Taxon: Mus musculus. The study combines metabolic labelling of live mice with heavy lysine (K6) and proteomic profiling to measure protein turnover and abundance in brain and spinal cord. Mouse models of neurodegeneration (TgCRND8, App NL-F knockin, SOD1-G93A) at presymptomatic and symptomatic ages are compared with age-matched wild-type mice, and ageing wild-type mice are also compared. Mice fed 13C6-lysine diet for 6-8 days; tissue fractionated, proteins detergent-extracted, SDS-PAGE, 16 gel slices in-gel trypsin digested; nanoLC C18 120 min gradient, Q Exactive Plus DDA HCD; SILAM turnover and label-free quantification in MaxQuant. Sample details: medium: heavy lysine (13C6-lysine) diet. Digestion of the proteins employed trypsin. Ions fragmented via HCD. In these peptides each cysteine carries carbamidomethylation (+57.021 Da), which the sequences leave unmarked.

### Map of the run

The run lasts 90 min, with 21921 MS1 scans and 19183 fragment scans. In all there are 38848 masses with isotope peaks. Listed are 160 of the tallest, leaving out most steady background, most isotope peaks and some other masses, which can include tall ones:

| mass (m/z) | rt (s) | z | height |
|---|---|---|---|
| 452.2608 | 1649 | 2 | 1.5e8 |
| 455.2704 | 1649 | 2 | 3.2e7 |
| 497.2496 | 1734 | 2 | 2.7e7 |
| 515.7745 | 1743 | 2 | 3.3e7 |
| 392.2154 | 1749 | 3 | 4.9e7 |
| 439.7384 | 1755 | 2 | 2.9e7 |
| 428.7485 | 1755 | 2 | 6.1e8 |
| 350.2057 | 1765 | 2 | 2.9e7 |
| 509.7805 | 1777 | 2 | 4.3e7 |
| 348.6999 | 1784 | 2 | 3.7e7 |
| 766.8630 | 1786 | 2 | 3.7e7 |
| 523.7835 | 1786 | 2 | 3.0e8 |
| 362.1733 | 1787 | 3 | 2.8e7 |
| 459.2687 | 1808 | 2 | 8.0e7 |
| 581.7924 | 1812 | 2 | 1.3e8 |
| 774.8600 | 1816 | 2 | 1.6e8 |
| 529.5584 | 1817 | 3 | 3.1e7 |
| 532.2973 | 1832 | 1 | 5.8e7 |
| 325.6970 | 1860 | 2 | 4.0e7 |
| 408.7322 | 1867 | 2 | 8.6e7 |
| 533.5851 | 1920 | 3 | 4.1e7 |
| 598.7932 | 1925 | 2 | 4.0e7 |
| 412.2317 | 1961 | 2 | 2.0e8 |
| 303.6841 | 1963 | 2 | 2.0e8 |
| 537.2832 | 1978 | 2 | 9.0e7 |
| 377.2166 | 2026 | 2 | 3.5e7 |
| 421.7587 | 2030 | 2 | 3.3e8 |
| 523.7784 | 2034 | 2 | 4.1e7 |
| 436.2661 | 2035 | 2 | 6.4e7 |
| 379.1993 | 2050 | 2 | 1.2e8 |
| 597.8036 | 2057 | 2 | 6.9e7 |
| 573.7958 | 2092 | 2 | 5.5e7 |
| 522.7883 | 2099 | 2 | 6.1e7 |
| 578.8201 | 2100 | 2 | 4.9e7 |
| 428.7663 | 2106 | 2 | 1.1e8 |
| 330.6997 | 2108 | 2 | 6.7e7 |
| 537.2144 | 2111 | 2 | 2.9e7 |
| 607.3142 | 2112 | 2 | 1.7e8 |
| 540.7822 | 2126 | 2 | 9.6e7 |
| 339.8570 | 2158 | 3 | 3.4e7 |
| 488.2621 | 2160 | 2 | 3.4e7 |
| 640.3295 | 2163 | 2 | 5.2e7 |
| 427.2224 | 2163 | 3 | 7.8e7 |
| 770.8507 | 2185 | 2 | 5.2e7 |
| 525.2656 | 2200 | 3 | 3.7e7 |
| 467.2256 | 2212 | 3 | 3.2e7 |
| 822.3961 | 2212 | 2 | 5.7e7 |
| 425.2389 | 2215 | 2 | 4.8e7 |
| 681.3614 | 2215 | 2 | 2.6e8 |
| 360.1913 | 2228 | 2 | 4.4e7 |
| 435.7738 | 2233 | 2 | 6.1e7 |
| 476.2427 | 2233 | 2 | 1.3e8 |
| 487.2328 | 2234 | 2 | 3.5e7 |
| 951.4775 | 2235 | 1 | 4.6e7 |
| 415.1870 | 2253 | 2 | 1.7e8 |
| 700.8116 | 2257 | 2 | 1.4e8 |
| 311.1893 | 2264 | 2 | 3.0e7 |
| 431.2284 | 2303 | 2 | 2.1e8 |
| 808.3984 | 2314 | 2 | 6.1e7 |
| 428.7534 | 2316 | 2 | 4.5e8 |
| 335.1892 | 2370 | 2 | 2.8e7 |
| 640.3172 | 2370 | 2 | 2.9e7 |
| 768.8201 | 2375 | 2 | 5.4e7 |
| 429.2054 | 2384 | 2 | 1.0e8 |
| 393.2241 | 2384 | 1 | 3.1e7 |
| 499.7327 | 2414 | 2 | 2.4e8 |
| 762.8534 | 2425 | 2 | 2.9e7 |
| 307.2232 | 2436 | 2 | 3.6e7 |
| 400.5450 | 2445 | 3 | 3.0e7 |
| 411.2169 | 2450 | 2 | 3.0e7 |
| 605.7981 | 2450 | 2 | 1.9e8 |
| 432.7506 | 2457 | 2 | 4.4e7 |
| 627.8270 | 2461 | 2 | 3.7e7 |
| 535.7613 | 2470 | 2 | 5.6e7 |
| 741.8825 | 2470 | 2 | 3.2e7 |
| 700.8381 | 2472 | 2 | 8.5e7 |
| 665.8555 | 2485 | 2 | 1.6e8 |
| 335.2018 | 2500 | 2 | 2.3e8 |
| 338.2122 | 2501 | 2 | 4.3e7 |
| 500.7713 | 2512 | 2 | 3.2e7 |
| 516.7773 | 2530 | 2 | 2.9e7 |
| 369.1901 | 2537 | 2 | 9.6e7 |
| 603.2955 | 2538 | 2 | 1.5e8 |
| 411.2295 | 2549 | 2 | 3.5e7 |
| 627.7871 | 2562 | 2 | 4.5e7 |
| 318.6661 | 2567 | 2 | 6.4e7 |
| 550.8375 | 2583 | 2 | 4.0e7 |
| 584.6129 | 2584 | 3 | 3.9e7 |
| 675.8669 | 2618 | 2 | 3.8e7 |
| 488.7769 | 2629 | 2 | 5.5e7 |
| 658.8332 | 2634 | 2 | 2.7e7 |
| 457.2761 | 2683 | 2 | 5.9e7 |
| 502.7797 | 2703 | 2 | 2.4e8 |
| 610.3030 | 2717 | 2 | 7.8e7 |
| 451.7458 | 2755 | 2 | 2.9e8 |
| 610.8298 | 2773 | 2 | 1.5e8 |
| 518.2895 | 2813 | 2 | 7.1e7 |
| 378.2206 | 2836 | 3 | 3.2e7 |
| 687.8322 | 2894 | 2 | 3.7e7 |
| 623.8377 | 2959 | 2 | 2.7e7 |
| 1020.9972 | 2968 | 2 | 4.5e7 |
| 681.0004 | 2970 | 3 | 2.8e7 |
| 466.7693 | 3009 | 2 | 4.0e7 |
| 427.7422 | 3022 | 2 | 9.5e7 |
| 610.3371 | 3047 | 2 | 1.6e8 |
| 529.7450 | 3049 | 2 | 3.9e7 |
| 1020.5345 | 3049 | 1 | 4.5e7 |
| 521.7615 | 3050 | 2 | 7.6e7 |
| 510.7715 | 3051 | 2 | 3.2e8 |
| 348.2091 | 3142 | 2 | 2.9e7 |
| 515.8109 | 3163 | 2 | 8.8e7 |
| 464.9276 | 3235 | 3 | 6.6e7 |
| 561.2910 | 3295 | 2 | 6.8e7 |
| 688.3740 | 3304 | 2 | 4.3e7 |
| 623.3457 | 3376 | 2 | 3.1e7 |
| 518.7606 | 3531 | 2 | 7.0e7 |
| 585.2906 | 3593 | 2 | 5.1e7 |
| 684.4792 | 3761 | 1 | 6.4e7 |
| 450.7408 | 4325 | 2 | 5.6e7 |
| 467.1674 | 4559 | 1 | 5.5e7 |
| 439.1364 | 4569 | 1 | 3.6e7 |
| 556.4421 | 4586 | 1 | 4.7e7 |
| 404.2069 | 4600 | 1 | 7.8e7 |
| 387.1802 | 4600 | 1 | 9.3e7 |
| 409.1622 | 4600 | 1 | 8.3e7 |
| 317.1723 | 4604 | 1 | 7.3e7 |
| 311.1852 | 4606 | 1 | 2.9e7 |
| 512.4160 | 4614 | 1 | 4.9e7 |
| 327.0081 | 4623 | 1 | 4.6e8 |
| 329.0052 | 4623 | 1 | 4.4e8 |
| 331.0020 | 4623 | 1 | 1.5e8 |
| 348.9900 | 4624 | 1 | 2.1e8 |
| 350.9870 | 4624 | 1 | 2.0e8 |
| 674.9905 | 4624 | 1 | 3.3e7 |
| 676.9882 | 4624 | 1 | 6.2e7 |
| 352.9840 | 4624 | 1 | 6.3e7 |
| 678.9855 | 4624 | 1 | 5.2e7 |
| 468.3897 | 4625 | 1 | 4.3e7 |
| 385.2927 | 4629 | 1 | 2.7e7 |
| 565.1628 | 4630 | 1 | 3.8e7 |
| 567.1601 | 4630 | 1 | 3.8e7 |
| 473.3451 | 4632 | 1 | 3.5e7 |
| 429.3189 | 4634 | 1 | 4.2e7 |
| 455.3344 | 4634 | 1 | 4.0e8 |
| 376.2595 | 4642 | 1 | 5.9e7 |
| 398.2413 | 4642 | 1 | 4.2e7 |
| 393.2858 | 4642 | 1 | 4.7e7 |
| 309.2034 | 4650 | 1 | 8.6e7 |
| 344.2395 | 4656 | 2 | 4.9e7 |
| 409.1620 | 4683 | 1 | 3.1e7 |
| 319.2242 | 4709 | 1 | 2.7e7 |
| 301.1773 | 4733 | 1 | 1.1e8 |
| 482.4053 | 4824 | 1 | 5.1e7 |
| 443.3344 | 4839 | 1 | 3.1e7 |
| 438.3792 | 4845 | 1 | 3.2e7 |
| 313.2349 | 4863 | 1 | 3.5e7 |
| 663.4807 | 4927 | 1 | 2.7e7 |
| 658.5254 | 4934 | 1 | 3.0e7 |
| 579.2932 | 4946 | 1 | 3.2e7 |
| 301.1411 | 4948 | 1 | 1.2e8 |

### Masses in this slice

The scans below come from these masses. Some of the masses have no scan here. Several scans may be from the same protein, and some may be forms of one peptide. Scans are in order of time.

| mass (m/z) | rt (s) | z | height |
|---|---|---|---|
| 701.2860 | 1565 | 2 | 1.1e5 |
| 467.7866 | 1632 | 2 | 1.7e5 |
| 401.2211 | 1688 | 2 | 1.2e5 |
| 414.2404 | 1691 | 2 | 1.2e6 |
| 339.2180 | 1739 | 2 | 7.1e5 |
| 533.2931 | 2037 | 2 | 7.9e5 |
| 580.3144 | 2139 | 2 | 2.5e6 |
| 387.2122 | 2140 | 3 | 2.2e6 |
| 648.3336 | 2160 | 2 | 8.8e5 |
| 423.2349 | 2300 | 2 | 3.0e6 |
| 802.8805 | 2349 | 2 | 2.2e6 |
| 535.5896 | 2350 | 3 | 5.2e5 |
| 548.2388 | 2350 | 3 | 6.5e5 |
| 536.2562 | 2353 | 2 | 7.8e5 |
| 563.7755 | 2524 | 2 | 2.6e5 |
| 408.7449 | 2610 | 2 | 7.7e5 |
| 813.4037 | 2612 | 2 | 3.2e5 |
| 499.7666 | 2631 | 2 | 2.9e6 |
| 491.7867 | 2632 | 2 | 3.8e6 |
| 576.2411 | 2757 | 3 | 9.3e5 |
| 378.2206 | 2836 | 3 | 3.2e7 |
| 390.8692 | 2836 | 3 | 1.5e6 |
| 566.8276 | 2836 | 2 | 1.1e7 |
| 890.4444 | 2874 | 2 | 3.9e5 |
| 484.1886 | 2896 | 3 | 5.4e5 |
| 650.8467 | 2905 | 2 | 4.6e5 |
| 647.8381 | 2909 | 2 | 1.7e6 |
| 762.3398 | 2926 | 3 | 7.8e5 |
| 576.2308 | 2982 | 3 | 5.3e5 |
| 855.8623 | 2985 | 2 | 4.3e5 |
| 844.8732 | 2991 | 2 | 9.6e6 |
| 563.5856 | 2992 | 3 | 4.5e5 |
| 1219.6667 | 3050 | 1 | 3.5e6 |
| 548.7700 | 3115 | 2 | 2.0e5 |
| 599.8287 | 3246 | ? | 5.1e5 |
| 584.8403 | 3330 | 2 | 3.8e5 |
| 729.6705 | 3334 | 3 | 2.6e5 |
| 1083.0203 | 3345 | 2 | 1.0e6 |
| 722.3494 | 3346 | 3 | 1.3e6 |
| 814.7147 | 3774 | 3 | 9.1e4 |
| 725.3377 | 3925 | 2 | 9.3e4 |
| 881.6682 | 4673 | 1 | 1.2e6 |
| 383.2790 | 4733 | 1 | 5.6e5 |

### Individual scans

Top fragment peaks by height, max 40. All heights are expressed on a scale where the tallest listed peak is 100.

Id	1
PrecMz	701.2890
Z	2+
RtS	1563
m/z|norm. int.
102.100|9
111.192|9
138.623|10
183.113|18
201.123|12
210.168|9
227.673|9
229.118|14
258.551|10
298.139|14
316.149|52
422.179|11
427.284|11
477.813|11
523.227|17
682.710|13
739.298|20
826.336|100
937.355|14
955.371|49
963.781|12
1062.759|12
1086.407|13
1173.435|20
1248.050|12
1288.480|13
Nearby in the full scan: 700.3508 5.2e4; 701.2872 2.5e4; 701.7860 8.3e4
Suggested sequence: LDSMESSETSCR (confidence 99%)
Assigned peaks: 422.18 y3, 523.23 y4, 739.30 y6, 826.34 y7, 955.37 y8, 1086.41 y9, 1173.44 y10, 1288.48 y11, 229.12 b2, 316.15 b3, 937.36 y8-H2O, 298.14 b3-H2O, 201.12 a2

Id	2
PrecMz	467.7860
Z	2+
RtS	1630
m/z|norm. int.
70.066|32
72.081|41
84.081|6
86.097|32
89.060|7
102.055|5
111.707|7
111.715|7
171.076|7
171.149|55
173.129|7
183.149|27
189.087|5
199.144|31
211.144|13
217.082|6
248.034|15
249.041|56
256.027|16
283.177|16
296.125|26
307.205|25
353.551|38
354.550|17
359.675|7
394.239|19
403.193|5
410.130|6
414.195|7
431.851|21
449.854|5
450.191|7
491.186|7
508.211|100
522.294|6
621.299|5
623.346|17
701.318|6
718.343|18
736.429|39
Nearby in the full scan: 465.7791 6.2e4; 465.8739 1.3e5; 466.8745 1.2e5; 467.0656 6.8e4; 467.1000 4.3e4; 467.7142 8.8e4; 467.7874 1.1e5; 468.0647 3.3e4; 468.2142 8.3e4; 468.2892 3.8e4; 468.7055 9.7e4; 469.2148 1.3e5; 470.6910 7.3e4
Suggested sequence: VVITQSPGK(+6.02) (confidence 99%)
Assigned peaks: 307.21 y3, 394.24 y4, 522.29 y5, 623.35 y6, 736.43 y7, 199.14 b2, 171.15 a2, 414.20 int. TQSP, 70.07 immonium P, 72.08 immonium V, 86.10 immonium L/I

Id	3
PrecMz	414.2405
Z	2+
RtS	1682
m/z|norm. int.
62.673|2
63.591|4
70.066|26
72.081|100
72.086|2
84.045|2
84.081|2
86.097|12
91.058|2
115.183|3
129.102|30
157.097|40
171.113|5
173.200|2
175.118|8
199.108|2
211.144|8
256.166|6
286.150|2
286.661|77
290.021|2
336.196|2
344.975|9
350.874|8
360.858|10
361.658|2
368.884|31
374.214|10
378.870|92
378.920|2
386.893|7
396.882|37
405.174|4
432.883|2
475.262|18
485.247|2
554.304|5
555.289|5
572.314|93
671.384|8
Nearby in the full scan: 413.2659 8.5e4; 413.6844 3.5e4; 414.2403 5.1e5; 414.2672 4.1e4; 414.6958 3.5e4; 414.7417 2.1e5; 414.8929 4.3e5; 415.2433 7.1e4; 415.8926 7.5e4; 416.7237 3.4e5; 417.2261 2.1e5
Suggested sequence: GVVPTAQR (confidence 99%)
Assigned peaks: 175.12 y1, 374.21 y3, 475.26 y4, 572.31 y5, 286.66 y5++, 671.38 y6, 336.20 y6++, 157.10 b2, 256.17 b3, 286.15 y2-NH3, 554.30 y5-H2O, 555.29 y5-NH3, 129.10 a2, 171.11 int. PT-CO, 199.11 int. PT, 70.07 immonium P, 72.08 immonium V, 84.05 immonium Q-NH3

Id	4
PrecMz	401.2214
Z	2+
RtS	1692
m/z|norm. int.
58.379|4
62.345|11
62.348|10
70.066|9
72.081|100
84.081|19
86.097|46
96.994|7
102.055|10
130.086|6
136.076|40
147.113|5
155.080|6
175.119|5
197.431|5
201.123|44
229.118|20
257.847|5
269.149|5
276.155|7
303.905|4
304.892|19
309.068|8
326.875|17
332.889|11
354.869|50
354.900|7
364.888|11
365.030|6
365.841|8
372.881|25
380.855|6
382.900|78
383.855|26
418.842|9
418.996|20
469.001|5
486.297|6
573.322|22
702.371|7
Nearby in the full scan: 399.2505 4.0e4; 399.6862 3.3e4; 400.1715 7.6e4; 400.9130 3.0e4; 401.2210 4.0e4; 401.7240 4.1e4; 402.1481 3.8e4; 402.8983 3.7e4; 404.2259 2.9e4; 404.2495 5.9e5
Suggested sequence: VESPLEK (confidence 95%)
Assigned peaks: 147.11 y1, 276.16 y2, 486.30 y4, 573.32 y5, 702.37 y6, 229.12 b2, 130.09 y1-NH3, 201.12 a2, 70.07 immonium P, 72.08 immonium V, 84.08 immonium K-NH3, 86.10 immonium L/I, 102.06 immonium E

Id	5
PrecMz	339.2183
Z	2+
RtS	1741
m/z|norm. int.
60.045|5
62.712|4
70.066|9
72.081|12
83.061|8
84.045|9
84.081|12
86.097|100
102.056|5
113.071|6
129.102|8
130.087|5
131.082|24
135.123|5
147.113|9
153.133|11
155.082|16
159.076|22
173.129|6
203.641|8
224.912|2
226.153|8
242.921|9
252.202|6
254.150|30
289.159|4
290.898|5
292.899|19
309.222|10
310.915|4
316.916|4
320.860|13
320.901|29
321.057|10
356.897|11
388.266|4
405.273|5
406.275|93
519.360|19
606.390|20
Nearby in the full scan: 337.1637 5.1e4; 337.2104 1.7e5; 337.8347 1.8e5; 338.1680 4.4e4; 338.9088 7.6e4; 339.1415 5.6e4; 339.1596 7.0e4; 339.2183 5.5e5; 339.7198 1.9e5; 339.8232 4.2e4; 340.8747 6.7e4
Suggested sequence: ASLPGVK(+6.02) (confidence 99%)
Assigned peaks: 153.13 y1, 252.20 y2, 309.22 y3, 406.28 y4, 203.64 y4++, 519.36 y5, 606.39 y6, 159.08 b2, 135.12 y1-H2O, 388.27 y4-H2O, 254.15 b3-H2O, 131.08 a2, 155.08 int. PG, 60.05 immonium S, 70.07 immonium P, 72.08 immonium V, 86.10 immonium L/I

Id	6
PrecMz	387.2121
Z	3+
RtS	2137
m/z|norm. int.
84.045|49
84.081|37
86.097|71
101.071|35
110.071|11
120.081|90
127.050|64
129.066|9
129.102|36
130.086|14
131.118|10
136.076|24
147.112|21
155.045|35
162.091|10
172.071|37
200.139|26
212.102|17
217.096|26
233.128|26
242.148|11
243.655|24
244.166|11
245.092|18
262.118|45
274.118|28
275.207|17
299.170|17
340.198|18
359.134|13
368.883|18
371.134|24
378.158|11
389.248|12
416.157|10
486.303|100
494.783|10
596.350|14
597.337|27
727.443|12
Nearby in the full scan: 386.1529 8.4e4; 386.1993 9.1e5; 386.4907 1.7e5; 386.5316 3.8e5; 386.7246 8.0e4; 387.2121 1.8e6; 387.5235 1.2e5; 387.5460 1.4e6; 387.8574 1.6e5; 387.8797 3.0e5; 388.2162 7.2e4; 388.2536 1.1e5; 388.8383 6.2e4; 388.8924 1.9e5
Suggested sequence: GNFNIQPNKK (confidence 99%)
Assigned peaks: 147.11 y1, 275.21 y2, 389.25 y3, 486.30 y4, 243.66 y4++, 727.44 y6, 494.78 y8++, 172.07 b2, 129.10 y1-H2O, 130.09 y1-NH3, 597.34 y5-NH3, 299.17 y5-NH3++, 155.05 b2-NH3, 416.16 b4-NH3, 212.10 int. PN, 242.15 int. IQ, 262.12 int. NF, 340.20 int. PNK, 84.05 immonium Q-NH3, 84.08 immonium K-NH3, 86.10 immonium L/I, 101.07 immonium Q, 120.08 immonium F

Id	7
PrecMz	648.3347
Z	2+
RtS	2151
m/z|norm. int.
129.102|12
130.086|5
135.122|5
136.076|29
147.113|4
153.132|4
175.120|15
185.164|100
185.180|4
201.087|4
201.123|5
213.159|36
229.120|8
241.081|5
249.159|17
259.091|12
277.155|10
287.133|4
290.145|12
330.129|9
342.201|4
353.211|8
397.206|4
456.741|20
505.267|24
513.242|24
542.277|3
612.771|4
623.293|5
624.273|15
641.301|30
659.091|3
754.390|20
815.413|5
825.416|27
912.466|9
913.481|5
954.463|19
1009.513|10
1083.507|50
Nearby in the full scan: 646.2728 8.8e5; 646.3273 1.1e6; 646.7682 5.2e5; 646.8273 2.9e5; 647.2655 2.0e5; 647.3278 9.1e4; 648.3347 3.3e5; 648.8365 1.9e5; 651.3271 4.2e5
Suggested sequence: LVEEAIQCAEK(+6.02) (confidence 99%)
Assigned peaks: 153.13 y1, 353.21 y3, 513.24 y4, 641.30 y5, 754.39 y6, 825.42 y7, 954.46 y8, 1083.51 y9, 213.16 b2, 342.20 b3, 542.28 b5, 135.12 y1-H2O, 623.29 y5-H2O, 624.27 y5-NH3, 185.16 a2, 201.09 int. EA, 201.12 int. VE-CO, 229.12 int. VE, 241.08 int. EE-H2O, 259.09 int. EE, 330.13 int. EEA

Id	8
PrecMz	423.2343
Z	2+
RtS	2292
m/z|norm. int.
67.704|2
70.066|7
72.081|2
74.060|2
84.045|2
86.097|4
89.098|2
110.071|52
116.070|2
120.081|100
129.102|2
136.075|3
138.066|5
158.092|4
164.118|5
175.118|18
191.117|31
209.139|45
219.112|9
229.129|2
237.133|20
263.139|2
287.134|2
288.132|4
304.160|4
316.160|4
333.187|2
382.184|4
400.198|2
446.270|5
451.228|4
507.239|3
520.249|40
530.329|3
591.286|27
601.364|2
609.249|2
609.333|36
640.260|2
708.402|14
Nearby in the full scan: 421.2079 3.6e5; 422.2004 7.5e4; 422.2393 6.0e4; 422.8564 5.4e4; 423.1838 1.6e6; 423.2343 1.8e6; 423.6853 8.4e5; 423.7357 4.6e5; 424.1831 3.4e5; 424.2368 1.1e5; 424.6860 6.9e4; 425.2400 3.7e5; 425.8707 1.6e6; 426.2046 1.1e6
Suggested sequence: HVYLSAR (confidence 99%)
Assigned peaks: 175.12 y1, 333.19 y3, 446.27 y4, 609.33 y5, 708.40 y6, 237.13 b2, 400.20 b3, 158.09 y1-NH3, 229.13 y2-NH3, 316.16 y3-NH3, 382.18 b3-H2O, 209.14 a2, 263.14 int. VY, 72.08 immonium V, 86.10 immonium L/I, 110.07 immonium H, 136.08 immonium Y

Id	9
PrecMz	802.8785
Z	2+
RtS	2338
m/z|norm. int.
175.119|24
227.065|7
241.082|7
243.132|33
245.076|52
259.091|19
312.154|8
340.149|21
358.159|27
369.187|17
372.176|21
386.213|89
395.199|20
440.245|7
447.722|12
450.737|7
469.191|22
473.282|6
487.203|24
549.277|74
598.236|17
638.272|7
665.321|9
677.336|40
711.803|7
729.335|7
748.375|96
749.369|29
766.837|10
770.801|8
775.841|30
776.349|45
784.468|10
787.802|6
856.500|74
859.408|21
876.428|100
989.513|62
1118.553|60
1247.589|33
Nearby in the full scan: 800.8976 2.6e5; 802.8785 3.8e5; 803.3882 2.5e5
Suggested sequence: EDLEELQAQYPNR (confidence 99%)
Assigned peaks: 175.12 y1, 386.21 y3, 549.28 y4, 677.34 y5, 748.38 y6, 876.43 y7, 989.51 y8, 1118.55 y9, 1247.59 y10, 245.08 b2, 358.16 b3, 487.20 b4, 729.34 b6, 369.19 y3-NH3, 859.41 y7-NH3, 227.07 b2-H2O, 340.15 b3-H2O, 469.19 b4-H2O, 598.24 b5-H2O, 241.08 int. EE-H2O, 243.13 int. LE, 259.09 int. EE, 372.18 int. LEE

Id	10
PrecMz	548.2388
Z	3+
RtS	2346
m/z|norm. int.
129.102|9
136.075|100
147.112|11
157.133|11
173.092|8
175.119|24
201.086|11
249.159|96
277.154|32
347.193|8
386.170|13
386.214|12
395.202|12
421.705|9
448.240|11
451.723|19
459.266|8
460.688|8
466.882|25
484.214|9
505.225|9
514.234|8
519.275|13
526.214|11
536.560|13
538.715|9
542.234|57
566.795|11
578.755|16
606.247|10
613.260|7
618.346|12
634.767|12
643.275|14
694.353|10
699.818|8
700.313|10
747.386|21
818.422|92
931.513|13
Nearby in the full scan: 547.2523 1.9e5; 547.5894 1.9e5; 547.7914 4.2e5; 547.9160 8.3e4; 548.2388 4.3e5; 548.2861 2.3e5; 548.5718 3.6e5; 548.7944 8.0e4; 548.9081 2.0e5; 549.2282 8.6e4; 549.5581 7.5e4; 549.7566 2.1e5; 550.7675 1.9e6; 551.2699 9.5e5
Suggested sequence: EDLEELQAQYPNR and a calcium ion in place of two protons (+37.947 Da), position not fixed by the fragments (confidence 35%)
Assigned peaks: 175.12 y1, 386.21 y3, 578.76 y9++, 643.28 y10++, 699.82 y11++, 466.88 y11+++, 505.23 y12+++, 634.77 y10-NH3++, 542.23 precursor-H2O+++, 136.08 immonium Y, 700.31 y11++ 13C

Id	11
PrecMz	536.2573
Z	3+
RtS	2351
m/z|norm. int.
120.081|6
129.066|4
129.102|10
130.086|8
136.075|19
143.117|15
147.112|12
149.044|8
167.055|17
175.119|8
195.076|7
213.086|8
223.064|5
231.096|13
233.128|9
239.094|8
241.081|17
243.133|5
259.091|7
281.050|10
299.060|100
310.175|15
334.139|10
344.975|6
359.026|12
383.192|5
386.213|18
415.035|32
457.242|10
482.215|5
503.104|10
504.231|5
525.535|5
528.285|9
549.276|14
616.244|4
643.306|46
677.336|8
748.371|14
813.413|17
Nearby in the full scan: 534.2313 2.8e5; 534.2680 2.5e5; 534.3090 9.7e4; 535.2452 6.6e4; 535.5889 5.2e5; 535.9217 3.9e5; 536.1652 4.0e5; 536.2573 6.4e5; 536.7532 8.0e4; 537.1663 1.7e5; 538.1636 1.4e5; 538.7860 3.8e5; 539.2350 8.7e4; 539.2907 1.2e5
Suggested sequence: EDLEELQAQYPNR selected as M+2 (confidence 98%)
Assigned peaks: 175.12 y1, 386.21 y3, 549.28 y4, 677.34 y5, 748.37 y6, 616.24 b5, 136.08 immonium Y

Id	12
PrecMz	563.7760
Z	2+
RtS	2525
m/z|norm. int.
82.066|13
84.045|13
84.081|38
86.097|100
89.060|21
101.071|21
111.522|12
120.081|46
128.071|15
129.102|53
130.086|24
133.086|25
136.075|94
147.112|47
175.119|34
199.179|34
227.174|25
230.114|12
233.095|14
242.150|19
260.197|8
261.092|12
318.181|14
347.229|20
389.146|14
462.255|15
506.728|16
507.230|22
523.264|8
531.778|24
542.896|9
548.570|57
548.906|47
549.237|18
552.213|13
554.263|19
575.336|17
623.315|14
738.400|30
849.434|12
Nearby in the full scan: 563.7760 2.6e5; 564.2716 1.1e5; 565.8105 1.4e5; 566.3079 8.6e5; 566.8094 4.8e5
Suggested sequence: (+42.01)-MSQYLDSLK (confidence 90%)
Assigned peaks: 147.11 y1, 260.20 y2, 347.23 y3, 462.26 y4, 575.34 y5, 738.40 y6, 261.09 b2, 389.15 b3, 552.21 b4, 129.10 y1-H2O, 130.09 y1-NH3, 849.43 y7-NH3, 233.10 a2, 84.05 immonium Q-NH3, 84.08 immonium K-NH3, 86.10 immonium L/I, 101.07 immonium Q, 136.08 immonium Y

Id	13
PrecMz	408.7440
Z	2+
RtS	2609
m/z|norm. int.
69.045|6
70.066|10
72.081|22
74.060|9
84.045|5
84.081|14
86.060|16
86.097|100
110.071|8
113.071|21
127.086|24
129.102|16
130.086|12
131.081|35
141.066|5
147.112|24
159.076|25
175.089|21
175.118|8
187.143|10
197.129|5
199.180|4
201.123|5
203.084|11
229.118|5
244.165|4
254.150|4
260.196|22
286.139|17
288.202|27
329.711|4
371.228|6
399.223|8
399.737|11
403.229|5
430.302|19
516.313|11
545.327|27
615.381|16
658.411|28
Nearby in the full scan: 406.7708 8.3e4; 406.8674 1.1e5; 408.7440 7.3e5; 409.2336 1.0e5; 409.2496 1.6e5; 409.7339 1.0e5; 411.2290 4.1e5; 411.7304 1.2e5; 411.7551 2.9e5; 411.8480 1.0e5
Suggested sequence: GTLDGILK (confidence 98%)
Assigned peaks: 147.11 y1, 260.20 y2, 430.30 y4, 545.33 y5, 658.41 y6, 329.71 y6++, 159.08 b2, 129.10 y1-H2O, 130.09 y1-NH3, 371.23 y7-H2O++, 141.07 b2-H2O, 254.15 b3-H2O, 131.08 a2, 244.17 a3, 399.74 precursor-H2O++, 201.12 int. LD-CO, 229.12 int. LD, 286.14 int. LDG, 399.22 int. LDGI, 74.06 immonium T, 84.08 immonium K-NH3, 86.10 immonium L/I

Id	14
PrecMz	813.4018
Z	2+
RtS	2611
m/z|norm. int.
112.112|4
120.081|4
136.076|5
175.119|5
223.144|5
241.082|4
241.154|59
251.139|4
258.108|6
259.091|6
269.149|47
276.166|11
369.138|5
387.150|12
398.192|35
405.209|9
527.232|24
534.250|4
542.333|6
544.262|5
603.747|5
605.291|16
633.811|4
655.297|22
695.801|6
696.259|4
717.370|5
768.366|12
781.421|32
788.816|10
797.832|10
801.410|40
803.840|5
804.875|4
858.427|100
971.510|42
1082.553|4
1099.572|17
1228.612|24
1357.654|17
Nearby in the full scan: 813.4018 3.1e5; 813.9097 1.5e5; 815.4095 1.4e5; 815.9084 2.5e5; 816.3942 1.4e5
Suggested sequence: (+26.02)-ELEEQLGPVAEETR (confidence 90%)
Assigned peaks: 175.12 y1, 276.17 y2, 405.21 y3, 534.25 y4, 605.29 y5, 801.41 y7, 858.43 y8, 971.51 y9, 1099.57 y10, 1228.61 y11, 1357.65 y12, 269.15 b2, 398.19 b3, 527.23 b4, 655.30 b5, 768.37 b6, 1082.55 y10-NH3, 251.14 b2-H2O, 241.15 a2, 241.08 int. EE-H2O, 258.11 int. EQ, 259.09 int. EE, 369.14 int. EEQ-H2O, 387.15 int. EEQ

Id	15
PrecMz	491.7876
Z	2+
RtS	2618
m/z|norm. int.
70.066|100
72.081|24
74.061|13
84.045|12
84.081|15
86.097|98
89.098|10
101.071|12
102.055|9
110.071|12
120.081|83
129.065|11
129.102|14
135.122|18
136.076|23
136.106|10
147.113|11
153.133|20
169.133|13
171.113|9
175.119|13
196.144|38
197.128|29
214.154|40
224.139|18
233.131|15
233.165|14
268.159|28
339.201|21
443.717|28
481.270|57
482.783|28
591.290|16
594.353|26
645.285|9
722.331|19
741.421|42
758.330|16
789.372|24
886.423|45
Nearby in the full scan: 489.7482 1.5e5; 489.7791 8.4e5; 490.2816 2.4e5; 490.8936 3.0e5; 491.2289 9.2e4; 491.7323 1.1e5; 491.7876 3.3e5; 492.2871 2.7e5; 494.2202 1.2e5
Suggested sequence: QIFLGGVDK(+6.02) (confidence 99%)
Assigned peaks: 153.13 y1, 268.16 y2, 481.27 y5, 594.35 y6, 741.42 y7, 135.12 y1-H2O, 136.11 y1-NH3, 224.14 b2-H2O, 101.07 a1, 214.15 a2, 482.78 precursor-H2O++, 171.11 int. LG, 72.08 immonium V, 84.05 immonium Q-NH3, 86.10 immonium L/I, 120.08 immonium F

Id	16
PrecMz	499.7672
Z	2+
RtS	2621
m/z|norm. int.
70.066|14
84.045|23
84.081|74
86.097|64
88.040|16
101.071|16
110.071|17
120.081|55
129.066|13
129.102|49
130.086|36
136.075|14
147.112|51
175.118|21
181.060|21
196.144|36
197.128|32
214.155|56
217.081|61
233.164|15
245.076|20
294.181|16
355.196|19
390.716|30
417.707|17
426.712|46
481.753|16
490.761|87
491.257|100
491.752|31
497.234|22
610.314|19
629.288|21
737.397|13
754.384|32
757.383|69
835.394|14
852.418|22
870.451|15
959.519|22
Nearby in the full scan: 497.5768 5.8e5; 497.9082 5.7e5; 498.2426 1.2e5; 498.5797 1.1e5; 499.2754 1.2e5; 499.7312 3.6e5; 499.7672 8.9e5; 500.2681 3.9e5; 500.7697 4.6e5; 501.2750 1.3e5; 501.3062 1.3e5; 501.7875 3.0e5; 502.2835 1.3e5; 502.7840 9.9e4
Relative to scan 15, this peptide measures about 15.96 Da heavier. Shifted by that mass: scan 15's y5 to 497.23, y6 to 610.31, y7 to 757.38.
Suggested sequence: QIFLGGVDK with a sodium ion in place of a proton (+21.982 Da) (unlocalised) (confidence 90%)
Assigned peaks: 147.11 y1, 497.23 y5, 610.31 y6, 757.38 y7, 852.42 b8, 129.10 y1-H2O, 130.09 y1-NH3, 835.39 b8-NH3, 101.07 a1, 214.16 a2, 490.76 precursor-H2O++, 491.26 precursor-NH3++, 84.05 immonium Q-NH3, 84.08 immonium K-NH3, 86.10 immonium L/I, 120.08 immonium F

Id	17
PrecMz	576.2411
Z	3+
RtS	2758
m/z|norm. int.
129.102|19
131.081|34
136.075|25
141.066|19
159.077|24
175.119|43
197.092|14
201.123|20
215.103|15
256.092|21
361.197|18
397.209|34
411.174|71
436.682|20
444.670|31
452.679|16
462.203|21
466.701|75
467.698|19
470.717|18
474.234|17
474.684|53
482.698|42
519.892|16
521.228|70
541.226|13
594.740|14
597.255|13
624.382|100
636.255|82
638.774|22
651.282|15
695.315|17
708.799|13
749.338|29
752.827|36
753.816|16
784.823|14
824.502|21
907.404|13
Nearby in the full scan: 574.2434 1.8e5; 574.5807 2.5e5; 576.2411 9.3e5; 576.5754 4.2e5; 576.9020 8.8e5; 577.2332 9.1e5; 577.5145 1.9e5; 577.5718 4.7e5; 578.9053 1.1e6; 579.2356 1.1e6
Suggested sequence: unidentified

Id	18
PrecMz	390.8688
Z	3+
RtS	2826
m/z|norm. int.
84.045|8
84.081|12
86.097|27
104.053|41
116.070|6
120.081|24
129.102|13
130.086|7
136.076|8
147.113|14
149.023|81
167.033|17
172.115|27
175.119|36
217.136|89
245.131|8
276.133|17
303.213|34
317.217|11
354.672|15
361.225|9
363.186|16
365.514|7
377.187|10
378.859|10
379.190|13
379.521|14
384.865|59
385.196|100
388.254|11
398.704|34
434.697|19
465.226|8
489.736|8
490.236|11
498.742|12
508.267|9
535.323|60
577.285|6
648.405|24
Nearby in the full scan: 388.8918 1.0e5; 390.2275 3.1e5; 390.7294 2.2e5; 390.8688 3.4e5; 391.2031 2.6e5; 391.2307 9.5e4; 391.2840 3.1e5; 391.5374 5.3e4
Suggested sequence: not identified

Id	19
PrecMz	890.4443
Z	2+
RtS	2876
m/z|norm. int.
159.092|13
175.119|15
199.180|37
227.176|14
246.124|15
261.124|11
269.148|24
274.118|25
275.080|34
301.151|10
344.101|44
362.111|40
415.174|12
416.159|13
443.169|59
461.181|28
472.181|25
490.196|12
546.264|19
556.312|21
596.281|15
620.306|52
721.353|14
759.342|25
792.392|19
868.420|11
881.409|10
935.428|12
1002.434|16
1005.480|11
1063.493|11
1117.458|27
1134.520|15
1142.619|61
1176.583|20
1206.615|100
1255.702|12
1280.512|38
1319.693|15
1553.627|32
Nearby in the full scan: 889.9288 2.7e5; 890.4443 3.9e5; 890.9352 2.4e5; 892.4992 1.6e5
Suggested sequence: CNSVLPGFIATPM(+15.99)TQK (confidence 90%)
Assigned peaks: 620.31 y5, 721.35 y6, 792.39 y7, 1206.62 y11, 1319.69 y12, 275.08 b2, 362.11 b3, 461.18 b4, 1142.62 y11-CH4SO, 1255.70 y12-CH4SO, 344.10 b3-H2O, 443.17 b4-H2O, 301.15 int. NSV
Likely interfering peptide: LISWYDNEYGYSNR, 2+, precursor 890.40. Ions: 175.12 y1, 227.18 b2, 596.28 y5, 759.34 y6, 1117.46 y9, 1280.51 y10, 1553.63 y12

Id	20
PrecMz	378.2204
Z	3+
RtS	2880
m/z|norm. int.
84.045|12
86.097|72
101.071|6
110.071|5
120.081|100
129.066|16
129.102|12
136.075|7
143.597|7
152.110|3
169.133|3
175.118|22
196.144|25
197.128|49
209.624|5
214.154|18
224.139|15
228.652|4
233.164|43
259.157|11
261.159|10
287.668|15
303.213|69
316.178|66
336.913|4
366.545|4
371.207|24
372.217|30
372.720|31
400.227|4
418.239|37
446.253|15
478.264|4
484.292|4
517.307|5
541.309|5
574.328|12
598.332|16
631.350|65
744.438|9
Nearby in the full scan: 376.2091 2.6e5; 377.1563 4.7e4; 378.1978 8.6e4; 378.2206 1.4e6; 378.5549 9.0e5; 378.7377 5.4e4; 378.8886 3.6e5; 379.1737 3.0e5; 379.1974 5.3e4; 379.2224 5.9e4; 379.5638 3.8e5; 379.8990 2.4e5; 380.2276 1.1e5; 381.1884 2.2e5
Against scan 15, this peptide measures about 150.08 Da heavier. Shifted by that mass: scan 15's y1 to 303.21 (y2 here), y2 to 418.24 (y3 here), y5 to 631.35 (y6 here), y6 to 744.44 (y7 here).
Suggested sequence: QIFLGGVDKR (confidence 99%)
Assigned peaks: 175.12 y1, 303.21 y2, 152.11 y2++, 418.24 y3, 209.62 y3++, 517.31 y4, 259.16 y4++, 574.33 y5, 287.67 y5++, 631.35 y6, 316.18 y6++, 744.44 y7, 372.72 y7++, 446.25 y8++, 143.60 y2-NH3++, 400.23 y3-H2O, 224.14 b2-H2O, 371.21 b3-H2O, 484.29 b4-H2O, 541.31 b5-H2O, 598.33 b6-H2O, 101.07 a1, 214.15 a2, 372.22 precursor-H2O+++, 233.16 int. IF-CO, 261.16 int. IF, 84.05 immonium Q-NH3, 86.10 immonium L/I, 120.08 immonium F

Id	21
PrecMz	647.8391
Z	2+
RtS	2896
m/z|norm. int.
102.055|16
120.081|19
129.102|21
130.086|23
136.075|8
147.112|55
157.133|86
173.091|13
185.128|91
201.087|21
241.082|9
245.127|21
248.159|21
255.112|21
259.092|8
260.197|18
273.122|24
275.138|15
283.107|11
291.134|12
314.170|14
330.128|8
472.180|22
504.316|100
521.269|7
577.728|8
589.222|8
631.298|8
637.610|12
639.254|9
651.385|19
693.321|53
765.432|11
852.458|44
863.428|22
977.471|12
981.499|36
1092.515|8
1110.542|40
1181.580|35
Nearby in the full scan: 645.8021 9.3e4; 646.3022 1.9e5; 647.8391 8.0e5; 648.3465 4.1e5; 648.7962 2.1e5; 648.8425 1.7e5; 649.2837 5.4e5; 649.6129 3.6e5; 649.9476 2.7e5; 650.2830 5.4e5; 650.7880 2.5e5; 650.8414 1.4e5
Suggested sequence: IAEESNFPFIK (confidence 99%)
Assigned peaks: 147.11 y1, 260.20 y2, 504.32 y4, 651.39 y5, 765.43 y6, 852.46 y7, 981.50 y8, 1110.54 y9, 1181.58 y10, 185.13 b2, 314.17 b3, 129.10 y1-H2O, 130.09 y1-NH3, 157.13 a2, 173.09 int. AE-CO, 201.09 int. AE, 241.08 int. EE-H2O, 245.13 int. FP, 259.09 int. EE, 330.13 int. AEE, 102.06 immonium E, 120.08 immonium F

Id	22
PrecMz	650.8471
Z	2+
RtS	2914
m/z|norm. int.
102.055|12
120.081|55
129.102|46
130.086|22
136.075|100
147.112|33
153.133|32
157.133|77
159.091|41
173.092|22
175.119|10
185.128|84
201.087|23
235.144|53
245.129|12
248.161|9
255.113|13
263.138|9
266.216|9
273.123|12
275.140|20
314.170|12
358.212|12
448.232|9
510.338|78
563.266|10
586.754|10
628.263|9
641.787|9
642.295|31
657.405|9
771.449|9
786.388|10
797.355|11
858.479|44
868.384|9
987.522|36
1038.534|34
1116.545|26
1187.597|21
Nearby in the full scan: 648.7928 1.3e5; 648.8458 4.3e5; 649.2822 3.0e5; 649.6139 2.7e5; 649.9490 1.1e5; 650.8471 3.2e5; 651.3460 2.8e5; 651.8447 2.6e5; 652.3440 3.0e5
Against scan 21, the neutral mass is about 6.02 Da heavier. Recurring here: scan 21's b2 and b3. Moved by the same mass: that scan's y1 to 153.13, y2 to 266.22, y4 to 510.34, y5 to 657.41, y6 to 771.45.
Suggested sequence: IAEESNFPFIK(+6.02) (confidence 99%)
Assigned peaks: 153.13 y1, 266.22 y2, 510.34 y4, 657.41 y5, 771.45 y6, 858.48 y7, 987.52 y8, 1187.60 y10, 185.13 b2, 314.17 b3, 157.13 a2, 173.09 int. AE-CO, 201.09 int. AE, 245.13 int. FP, 358.21 int. PFI, 102.06 immonium E, 120.08 immonium F

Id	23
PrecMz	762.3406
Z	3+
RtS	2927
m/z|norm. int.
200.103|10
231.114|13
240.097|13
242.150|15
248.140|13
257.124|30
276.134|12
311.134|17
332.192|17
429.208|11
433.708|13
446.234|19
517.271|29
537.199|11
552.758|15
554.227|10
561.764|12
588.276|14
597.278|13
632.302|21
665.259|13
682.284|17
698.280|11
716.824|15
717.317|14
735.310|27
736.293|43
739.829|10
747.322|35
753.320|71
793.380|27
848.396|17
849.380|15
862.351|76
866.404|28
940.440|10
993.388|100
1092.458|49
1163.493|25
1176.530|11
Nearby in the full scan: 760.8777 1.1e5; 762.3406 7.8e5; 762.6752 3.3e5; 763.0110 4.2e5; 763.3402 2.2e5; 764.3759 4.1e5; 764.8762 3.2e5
Suggested sequence: QFYDQALQQAVMDDDANNAK (confidence 99%)
Assigned peaks: 332.19 y3, 446.23 y4, 517.27 y5, 632.30 y6, 747.32 y7, 862.35 y8, 993.39 y9, 1092.46 y10, 1163.49 y11, 276.13 b2, 554.23 b4, 682.28 b5, 753.32 b6, 866.40 b7, 429.21 y4-NH3, 793.38 y15-H2O++, 537.20 b4-NH3, 665.26 b5-NH3, 735.31 b6-H2O, 736.29 b6-NH3, 848.40 b7-H2O, 849.38 b7-NH3, 1176.53 b10-NH3, 248.14 a2, 200.10 int. QA, 231.11 int. VM, 242.15 int. LQ, 257.12 int. QQ

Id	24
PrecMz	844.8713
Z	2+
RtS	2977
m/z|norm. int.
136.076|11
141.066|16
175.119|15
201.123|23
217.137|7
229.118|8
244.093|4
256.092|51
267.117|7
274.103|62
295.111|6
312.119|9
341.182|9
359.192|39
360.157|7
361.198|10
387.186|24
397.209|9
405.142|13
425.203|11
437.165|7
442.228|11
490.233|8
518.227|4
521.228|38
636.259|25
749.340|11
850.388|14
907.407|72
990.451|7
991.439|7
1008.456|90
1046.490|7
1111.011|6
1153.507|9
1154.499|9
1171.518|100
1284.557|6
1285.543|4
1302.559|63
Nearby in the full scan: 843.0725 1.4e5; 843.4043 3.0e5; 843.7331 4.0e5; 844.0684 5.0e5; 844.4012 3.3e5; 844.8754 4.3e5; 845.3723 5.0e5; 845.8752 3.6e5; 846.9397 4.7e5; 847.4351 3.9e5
Suggested sequence: GTDIMYTGTLDCWR (confidence 99%)
Assigned peaks: 175.12 y1, 361.20 y2, 521.23 y3, 636.26 y4, 749.34 y5, 850.39 y6, 907.41 y7, 1008.46 y8, 1171.52 y9, 1302.56 y10, 274.10 b3, 387.19 b4, 518.23 b5, 990.45 y8-H2O, 1153.51 y9-H2O, 1154.50 y9-NH3, 1284.56 y10-H2O, 1285.54 y10-NH3, 141.07 b2-H2O, 256.09 b3-H2O, 359.19 a4, 490.23 a5, 201.12 int. DI-CO, 229.12 int. DI, 267.12 int. MY-CO, 295.11 int. MY, 360.16 int. DIM, 136.08 immonium Y

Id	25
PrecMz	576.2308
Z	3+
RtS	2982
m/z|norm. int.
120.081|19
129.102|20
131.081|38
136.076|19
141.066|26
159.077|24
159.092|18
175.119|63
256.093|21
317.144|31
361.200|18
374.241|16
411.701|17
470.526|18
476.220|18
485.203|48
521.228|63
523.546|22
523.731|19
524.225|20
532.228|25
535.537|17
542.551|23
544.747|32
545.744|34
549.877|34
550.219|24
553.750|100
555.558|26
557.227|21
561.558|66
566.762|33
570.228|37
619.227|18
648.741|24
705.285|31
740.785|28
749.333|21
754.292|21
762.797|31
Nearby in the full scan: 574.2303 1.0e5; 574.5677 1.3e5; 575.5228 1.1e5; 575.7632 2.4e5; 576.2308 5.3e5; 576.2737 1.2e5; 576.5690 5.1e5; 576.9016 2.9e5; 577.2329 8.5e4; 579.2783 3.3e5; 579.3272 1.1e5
Suggested sequence: GTDIMYTGTLDCWR, carrying a calcium ion in place of two protons (+37.947 Da) at an undetermined site (confidence 40%)
Assigned peaks: 175.12 y1, 361.20 y2, 521.23 y3, 485.20 y11+++, 523.55 y12+++, 557.23 y13+++, 159.08 b2, 141.07 b2-H2O, 256.09 b3-H2O, 131.08 a2, 570.23 precursor-H2O+++, 136.08 immonium Y, 159.09 immonium W

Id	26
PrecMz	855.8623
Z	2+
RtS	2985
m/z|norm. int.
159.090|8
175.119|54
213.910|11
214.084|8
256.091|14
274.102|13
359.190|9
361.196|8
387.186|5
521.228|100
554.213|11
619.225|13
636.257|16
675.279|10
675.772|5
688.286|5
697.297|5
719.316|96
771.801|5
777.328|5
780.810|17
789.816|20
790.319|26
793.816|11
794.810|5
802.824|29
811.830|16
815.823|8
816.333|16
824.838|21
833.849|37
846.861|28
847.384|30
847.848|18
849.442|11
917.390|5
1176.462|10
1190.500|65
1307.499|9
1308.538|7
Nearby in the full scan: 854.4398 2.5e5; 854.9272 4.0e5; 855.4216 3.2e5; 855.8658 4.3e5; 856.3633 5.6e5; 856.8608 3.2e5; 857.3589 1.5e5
Suggested sequence: unidentified

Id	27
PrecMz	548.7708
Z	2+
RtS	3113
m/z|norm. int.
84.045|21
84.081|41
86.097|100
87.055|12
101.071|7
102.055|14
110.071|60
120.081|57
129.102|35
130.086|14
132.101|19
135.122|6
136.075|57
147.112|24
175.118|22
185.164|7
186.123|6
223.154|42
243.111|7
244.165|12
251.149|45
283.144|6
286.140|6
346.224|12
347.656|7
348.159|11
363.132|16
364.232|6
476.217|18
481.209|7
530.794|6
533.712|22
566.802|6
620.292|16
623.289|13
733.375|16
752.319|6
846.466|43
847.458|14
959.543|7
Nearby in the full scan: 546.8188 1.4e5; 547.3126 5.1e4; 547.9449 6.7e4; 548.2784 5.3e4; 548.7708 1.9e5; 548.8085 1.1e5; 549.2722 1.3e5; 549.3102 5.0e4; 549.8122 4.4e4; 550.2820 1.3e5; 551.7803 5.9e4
Suggested sequence: SM(+15.99)QLFENVI (confidence 99%)
Assigned peaks: 132.10 y1, 363.13 b3, 476.22 b4, 623.29 b5, 752.32 b6, 84.05 immonium E-H2O, 86.10 immonium L/I, 87.06 immonium N, 101.07 immonium Q, 102.06 immonium E, 120.08 immonium F

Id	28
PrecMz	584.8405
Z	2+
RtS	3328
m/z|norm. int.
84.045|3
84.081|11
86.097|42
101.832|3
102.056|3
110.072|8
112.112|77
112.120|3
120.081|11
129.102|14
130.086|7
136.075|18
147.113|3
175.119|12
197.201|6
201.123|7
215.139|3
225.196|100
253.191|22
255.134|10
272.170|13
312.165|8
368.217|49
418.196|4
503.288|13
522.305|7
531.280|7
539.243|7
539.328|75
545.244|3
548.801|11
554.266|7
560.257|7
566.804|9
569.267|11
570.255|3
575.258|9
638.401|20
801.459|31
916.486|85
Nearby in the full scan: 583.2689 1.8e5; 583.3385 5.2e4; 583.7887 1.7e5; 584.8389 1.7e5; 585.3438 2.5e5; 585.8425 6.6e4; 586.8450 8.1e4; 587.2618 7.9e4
Suggested sequence: (+26.02)-LLDYVPIGPR (confidence 85%)
Assigned peaks: 175.12 y1, 272.17 y2, 539.33 y5, 638.40 y6, 801.46 y7, 916.49 y8, 253.19 b2, 368.22 b3, 531.28 b4, 312.17 y3-NH3, 522.31 y5-NH3, 112.11 a1, 225.20 a2, 503.29 a4, 86.10 immonium L/I, 136.08 immonium Y

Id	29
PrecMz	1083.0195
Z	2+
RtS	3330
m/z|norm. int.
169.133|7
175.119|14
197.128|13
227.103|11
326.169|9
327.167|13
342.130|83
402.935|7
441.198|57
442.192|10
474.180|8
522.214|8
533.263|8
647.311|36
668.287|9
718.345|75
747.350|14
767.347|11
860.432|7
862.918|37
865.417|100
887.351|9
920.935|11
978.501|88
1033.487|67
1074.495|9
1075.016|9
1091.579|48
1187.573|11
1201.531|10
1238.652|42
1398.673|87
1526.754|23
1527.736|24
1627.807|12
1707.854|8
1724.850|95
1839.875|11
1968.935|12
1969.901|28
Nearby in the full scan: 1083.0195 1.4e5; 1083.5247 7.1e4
Suggested sequence: VPEDPTQCFLLFANQTER (confidence 99%)
Assigned peaks: 175.12 y1, 533.26 y4, 647.31 y5, 718.35 y6, 865.42 y7, 978.50 y8, 1091.58 y9, 1238.65 y10, 1398.67 y11, 1526.75 y12, 1627.81 y13, 1724.85 y14, 862.92 y14++, 1839.88 y15, 1968.94 y16, 1033.49 y17++, 197.13 b2, 326.17 b3, 441.20 b4, 767.35 b7, 169.13 a2, 1074.50 precursor-NH3++, 227.10 int. PE, 327.17 int. PTQ, 342.13 int. PED, 442.19 int. DPTQ, 668.29 int. PEDPTQ, 747.35 int. PTQCFL

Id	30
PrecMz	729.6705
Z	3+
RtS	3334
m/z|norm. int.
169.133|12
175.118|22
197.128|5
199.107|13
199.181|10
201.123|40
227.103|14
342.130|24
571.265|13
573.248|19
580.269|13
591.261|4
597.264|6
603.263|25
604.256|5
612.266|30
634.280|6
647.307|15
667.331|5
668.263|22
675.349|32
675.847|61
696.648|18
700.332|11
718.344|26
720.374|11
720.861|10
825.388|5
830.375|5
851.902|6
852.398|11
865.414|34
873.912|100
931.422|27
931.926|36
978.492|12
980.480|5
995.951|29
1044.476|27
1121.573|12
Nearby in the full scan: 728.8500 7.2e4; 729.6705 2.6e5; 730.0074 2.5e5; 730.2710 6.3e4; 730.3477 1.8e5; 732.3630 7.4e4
Suggested sequence: not identified

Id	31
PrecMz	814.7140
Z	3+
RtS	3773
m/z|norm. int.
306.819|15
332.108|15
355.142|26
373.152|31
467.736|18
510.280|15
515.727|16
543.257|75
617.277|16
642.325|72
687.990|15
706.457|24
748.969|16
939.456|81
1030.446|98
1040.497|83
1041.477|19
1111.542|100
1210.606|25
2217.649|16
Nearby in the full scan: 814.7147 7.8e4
Suggested sequence: (+26.02)-VSCLGVTDDGMAVATGSWDSFLK (confidence 40%)
Assigned peaks: 939.46 y8, 1040.50 y9, 1111.54 y10, 1210.61 y11, 373.15 b3, 543.26 b5, 642.33 b6, 1030.45 b10, 355.14 b3-H2O, 332.11 int. TDD

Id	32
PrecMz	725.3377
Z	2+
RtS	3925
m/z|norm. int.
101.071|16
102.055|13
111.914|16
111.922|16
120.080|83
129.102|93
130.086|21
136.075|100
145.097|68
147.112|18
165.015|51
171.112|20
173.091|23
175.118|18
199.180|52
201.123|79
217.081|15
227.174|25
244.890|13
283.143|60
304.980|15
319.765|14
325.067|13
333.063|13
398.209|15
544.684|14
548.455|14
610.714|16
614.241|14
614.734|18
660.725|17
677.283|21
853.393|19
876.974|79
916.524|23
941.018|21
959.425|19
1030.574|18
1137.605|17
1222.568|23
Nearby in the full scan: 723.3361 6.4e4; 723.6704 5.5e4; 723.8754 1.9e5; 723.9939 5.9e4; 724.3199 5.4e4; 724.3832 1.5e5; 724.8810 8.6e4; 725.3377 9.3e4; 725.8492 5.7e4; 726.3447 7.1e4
Suggested sequence: no peptide assigned

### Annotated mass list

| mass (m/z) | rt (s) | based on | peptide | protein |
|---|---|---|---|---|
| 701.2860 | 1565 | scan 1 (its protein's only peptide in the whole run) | LDSMESSETSCR | Prkab2 (rests on one peptide) |
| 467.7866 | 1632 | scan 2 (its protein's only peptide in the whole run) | VVITQSPGK(+6.02) | Tmem185a (or a close relative) (rests on one peptide) |
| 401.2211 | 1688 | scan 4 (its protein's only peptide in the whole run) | VESPLEK | Plppr5 (rests on one peptide) |
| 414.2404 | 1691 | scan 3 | GVVPTAQR | Slc25a14 |
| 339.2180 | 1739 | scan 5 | ASLPGVK(+6.02) | Eef1b |
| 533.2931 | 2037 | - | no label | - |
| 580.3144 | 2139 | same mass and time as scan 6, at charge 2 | GNFNIQPNKK | Cyb5r1 |
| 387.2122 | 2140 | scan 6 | GNFNIQPNKK | Cyb5r1 |
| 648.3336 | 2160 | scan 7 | LVEEAIQCAEK(+6.02) | Echs1 |
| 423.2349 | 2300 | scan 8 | HVYLSAR | Cyb5r1 |
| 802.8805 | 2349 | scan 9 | EDLEELQAQYPNR | Cyb5r1 |
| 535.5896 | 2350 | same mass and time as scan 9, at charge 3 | EDLEELQAQYPNR | Cyb5r1 |
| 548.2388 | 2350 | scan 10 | EDLEELQAQYPNR + a calcium ion in place of two protons (+37.947 Da) (site open) (only a guess) | Cyb5r1, if the peptide is right |
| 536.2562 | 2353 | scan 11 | EDLEELQAQYPNR selected as M+2 | Cyb5r1 |
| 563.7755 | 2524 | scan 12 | (+42.01)-MSQYLDSLK | Cyb5r1 |
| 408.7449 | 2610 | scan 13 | GTLDGILK | Slc25a14 |
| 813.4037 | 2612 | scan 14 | (+26.02)-ELEEQLGPVAEETR | Apoe |
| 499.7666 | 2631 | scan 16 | QIFLGGVDK and a sodium ion in place of a proton (+21.982 Da), position not fixed by the fragments | Slc25a5 |
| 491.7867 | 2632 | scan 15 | QIFLGGVDK(+6.02) | Slc25a5 |
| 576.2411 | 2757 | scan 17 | no label | - |
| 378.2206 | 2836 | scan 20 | QIFLGGVDKR | Slc25a5 |
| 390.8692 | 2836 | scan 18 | no label | - |
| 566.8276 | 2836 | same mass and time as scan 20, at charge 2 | QIFLGGVDKR | Slc25a5 |
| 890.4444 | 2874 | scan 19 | CNSVLPGFIATPM(+15.99)TQK | Hsd17b8 |
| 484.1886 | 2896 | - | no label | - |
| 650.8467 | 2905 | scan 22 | IAEESNFPFIK(+6.02) | Nsf |
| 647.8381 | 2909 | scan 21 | IAEESNFPFIK | Nsf |
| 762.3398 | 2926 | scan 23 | QFYDQALQQAVMDDDANNAK | Cd81 |
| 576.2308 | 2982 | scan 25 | GTDIMYTGTLDCWR + a calcium ion in place of two protons (+37.947 Da) (site open) (only a guess) | Slc25a5, if the peptide is right |
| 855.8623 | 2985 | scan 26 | no label | - |
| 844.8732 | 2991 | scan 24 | GTDIMYTGTLDCWR | Slc25a5 |
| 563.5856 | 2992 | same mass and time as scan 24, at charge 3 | GTDIMYTGTLDCWR | Slc25a5 |
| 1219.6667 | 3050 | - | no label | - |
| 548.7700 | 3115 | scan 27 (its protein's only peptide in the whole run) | SM(+15.99)QLFENVI | Kcnip3 (or a close relative) (rests on one peptide) |
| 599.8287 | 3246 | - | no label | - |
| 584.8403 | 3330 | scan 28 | (+26.02)-LLDYVPIGPR | Nsf |
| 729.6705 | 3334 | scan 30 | no label | - |
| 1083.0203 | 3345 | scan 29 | VPEDPTQCFLLFANQTER | Cyb5r1 |
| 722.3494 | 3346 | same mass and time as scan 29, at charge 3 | VPEDPTQCFLLFANQTER | Cyb5r1 |
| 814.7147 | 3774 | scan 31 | (+26.02)-VSCLGVTDDGMAVATGSWDSFLK (only a guess) | Gnb2 (or a close relative), if the peptide is right |
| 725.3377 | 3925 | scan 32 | no label | - |
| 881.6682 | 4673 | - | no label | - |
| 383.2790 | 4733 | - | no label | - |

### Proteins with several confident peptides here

- Scans 3 and 13: 2 peptides of Brain mitochondrial carrier protein 1 (Slc25a14, Q9Z2B2). These scans cover residues 199-206 and 278-285 of its 325 residues.
- Scans 6, 8, 9, 11, 12 and 29: 5 peptides of NADH-cytochrome b5 reductase 1 (Cyb5r1, Q9DB73). These scans cover residues 82-88, 131-139, 159-168, 201-218 and 224-236 of its 305 residues. Scan 10 may belong here too.
- Scans 15, 16, 20 and 24: 3 peptides of ADP/ATP translocase 2 (Slc25a5, P51881). These scans cover residues 97-106 and 246-259 of its 298 residues. Scan 25 may belong here too.
- Scans 21, 22 and 28: 2 peptides of Vesicle-fusing ATPase (Nsf, P46460). These scans cover residues 556-566 and 608-617 of its 744 residues.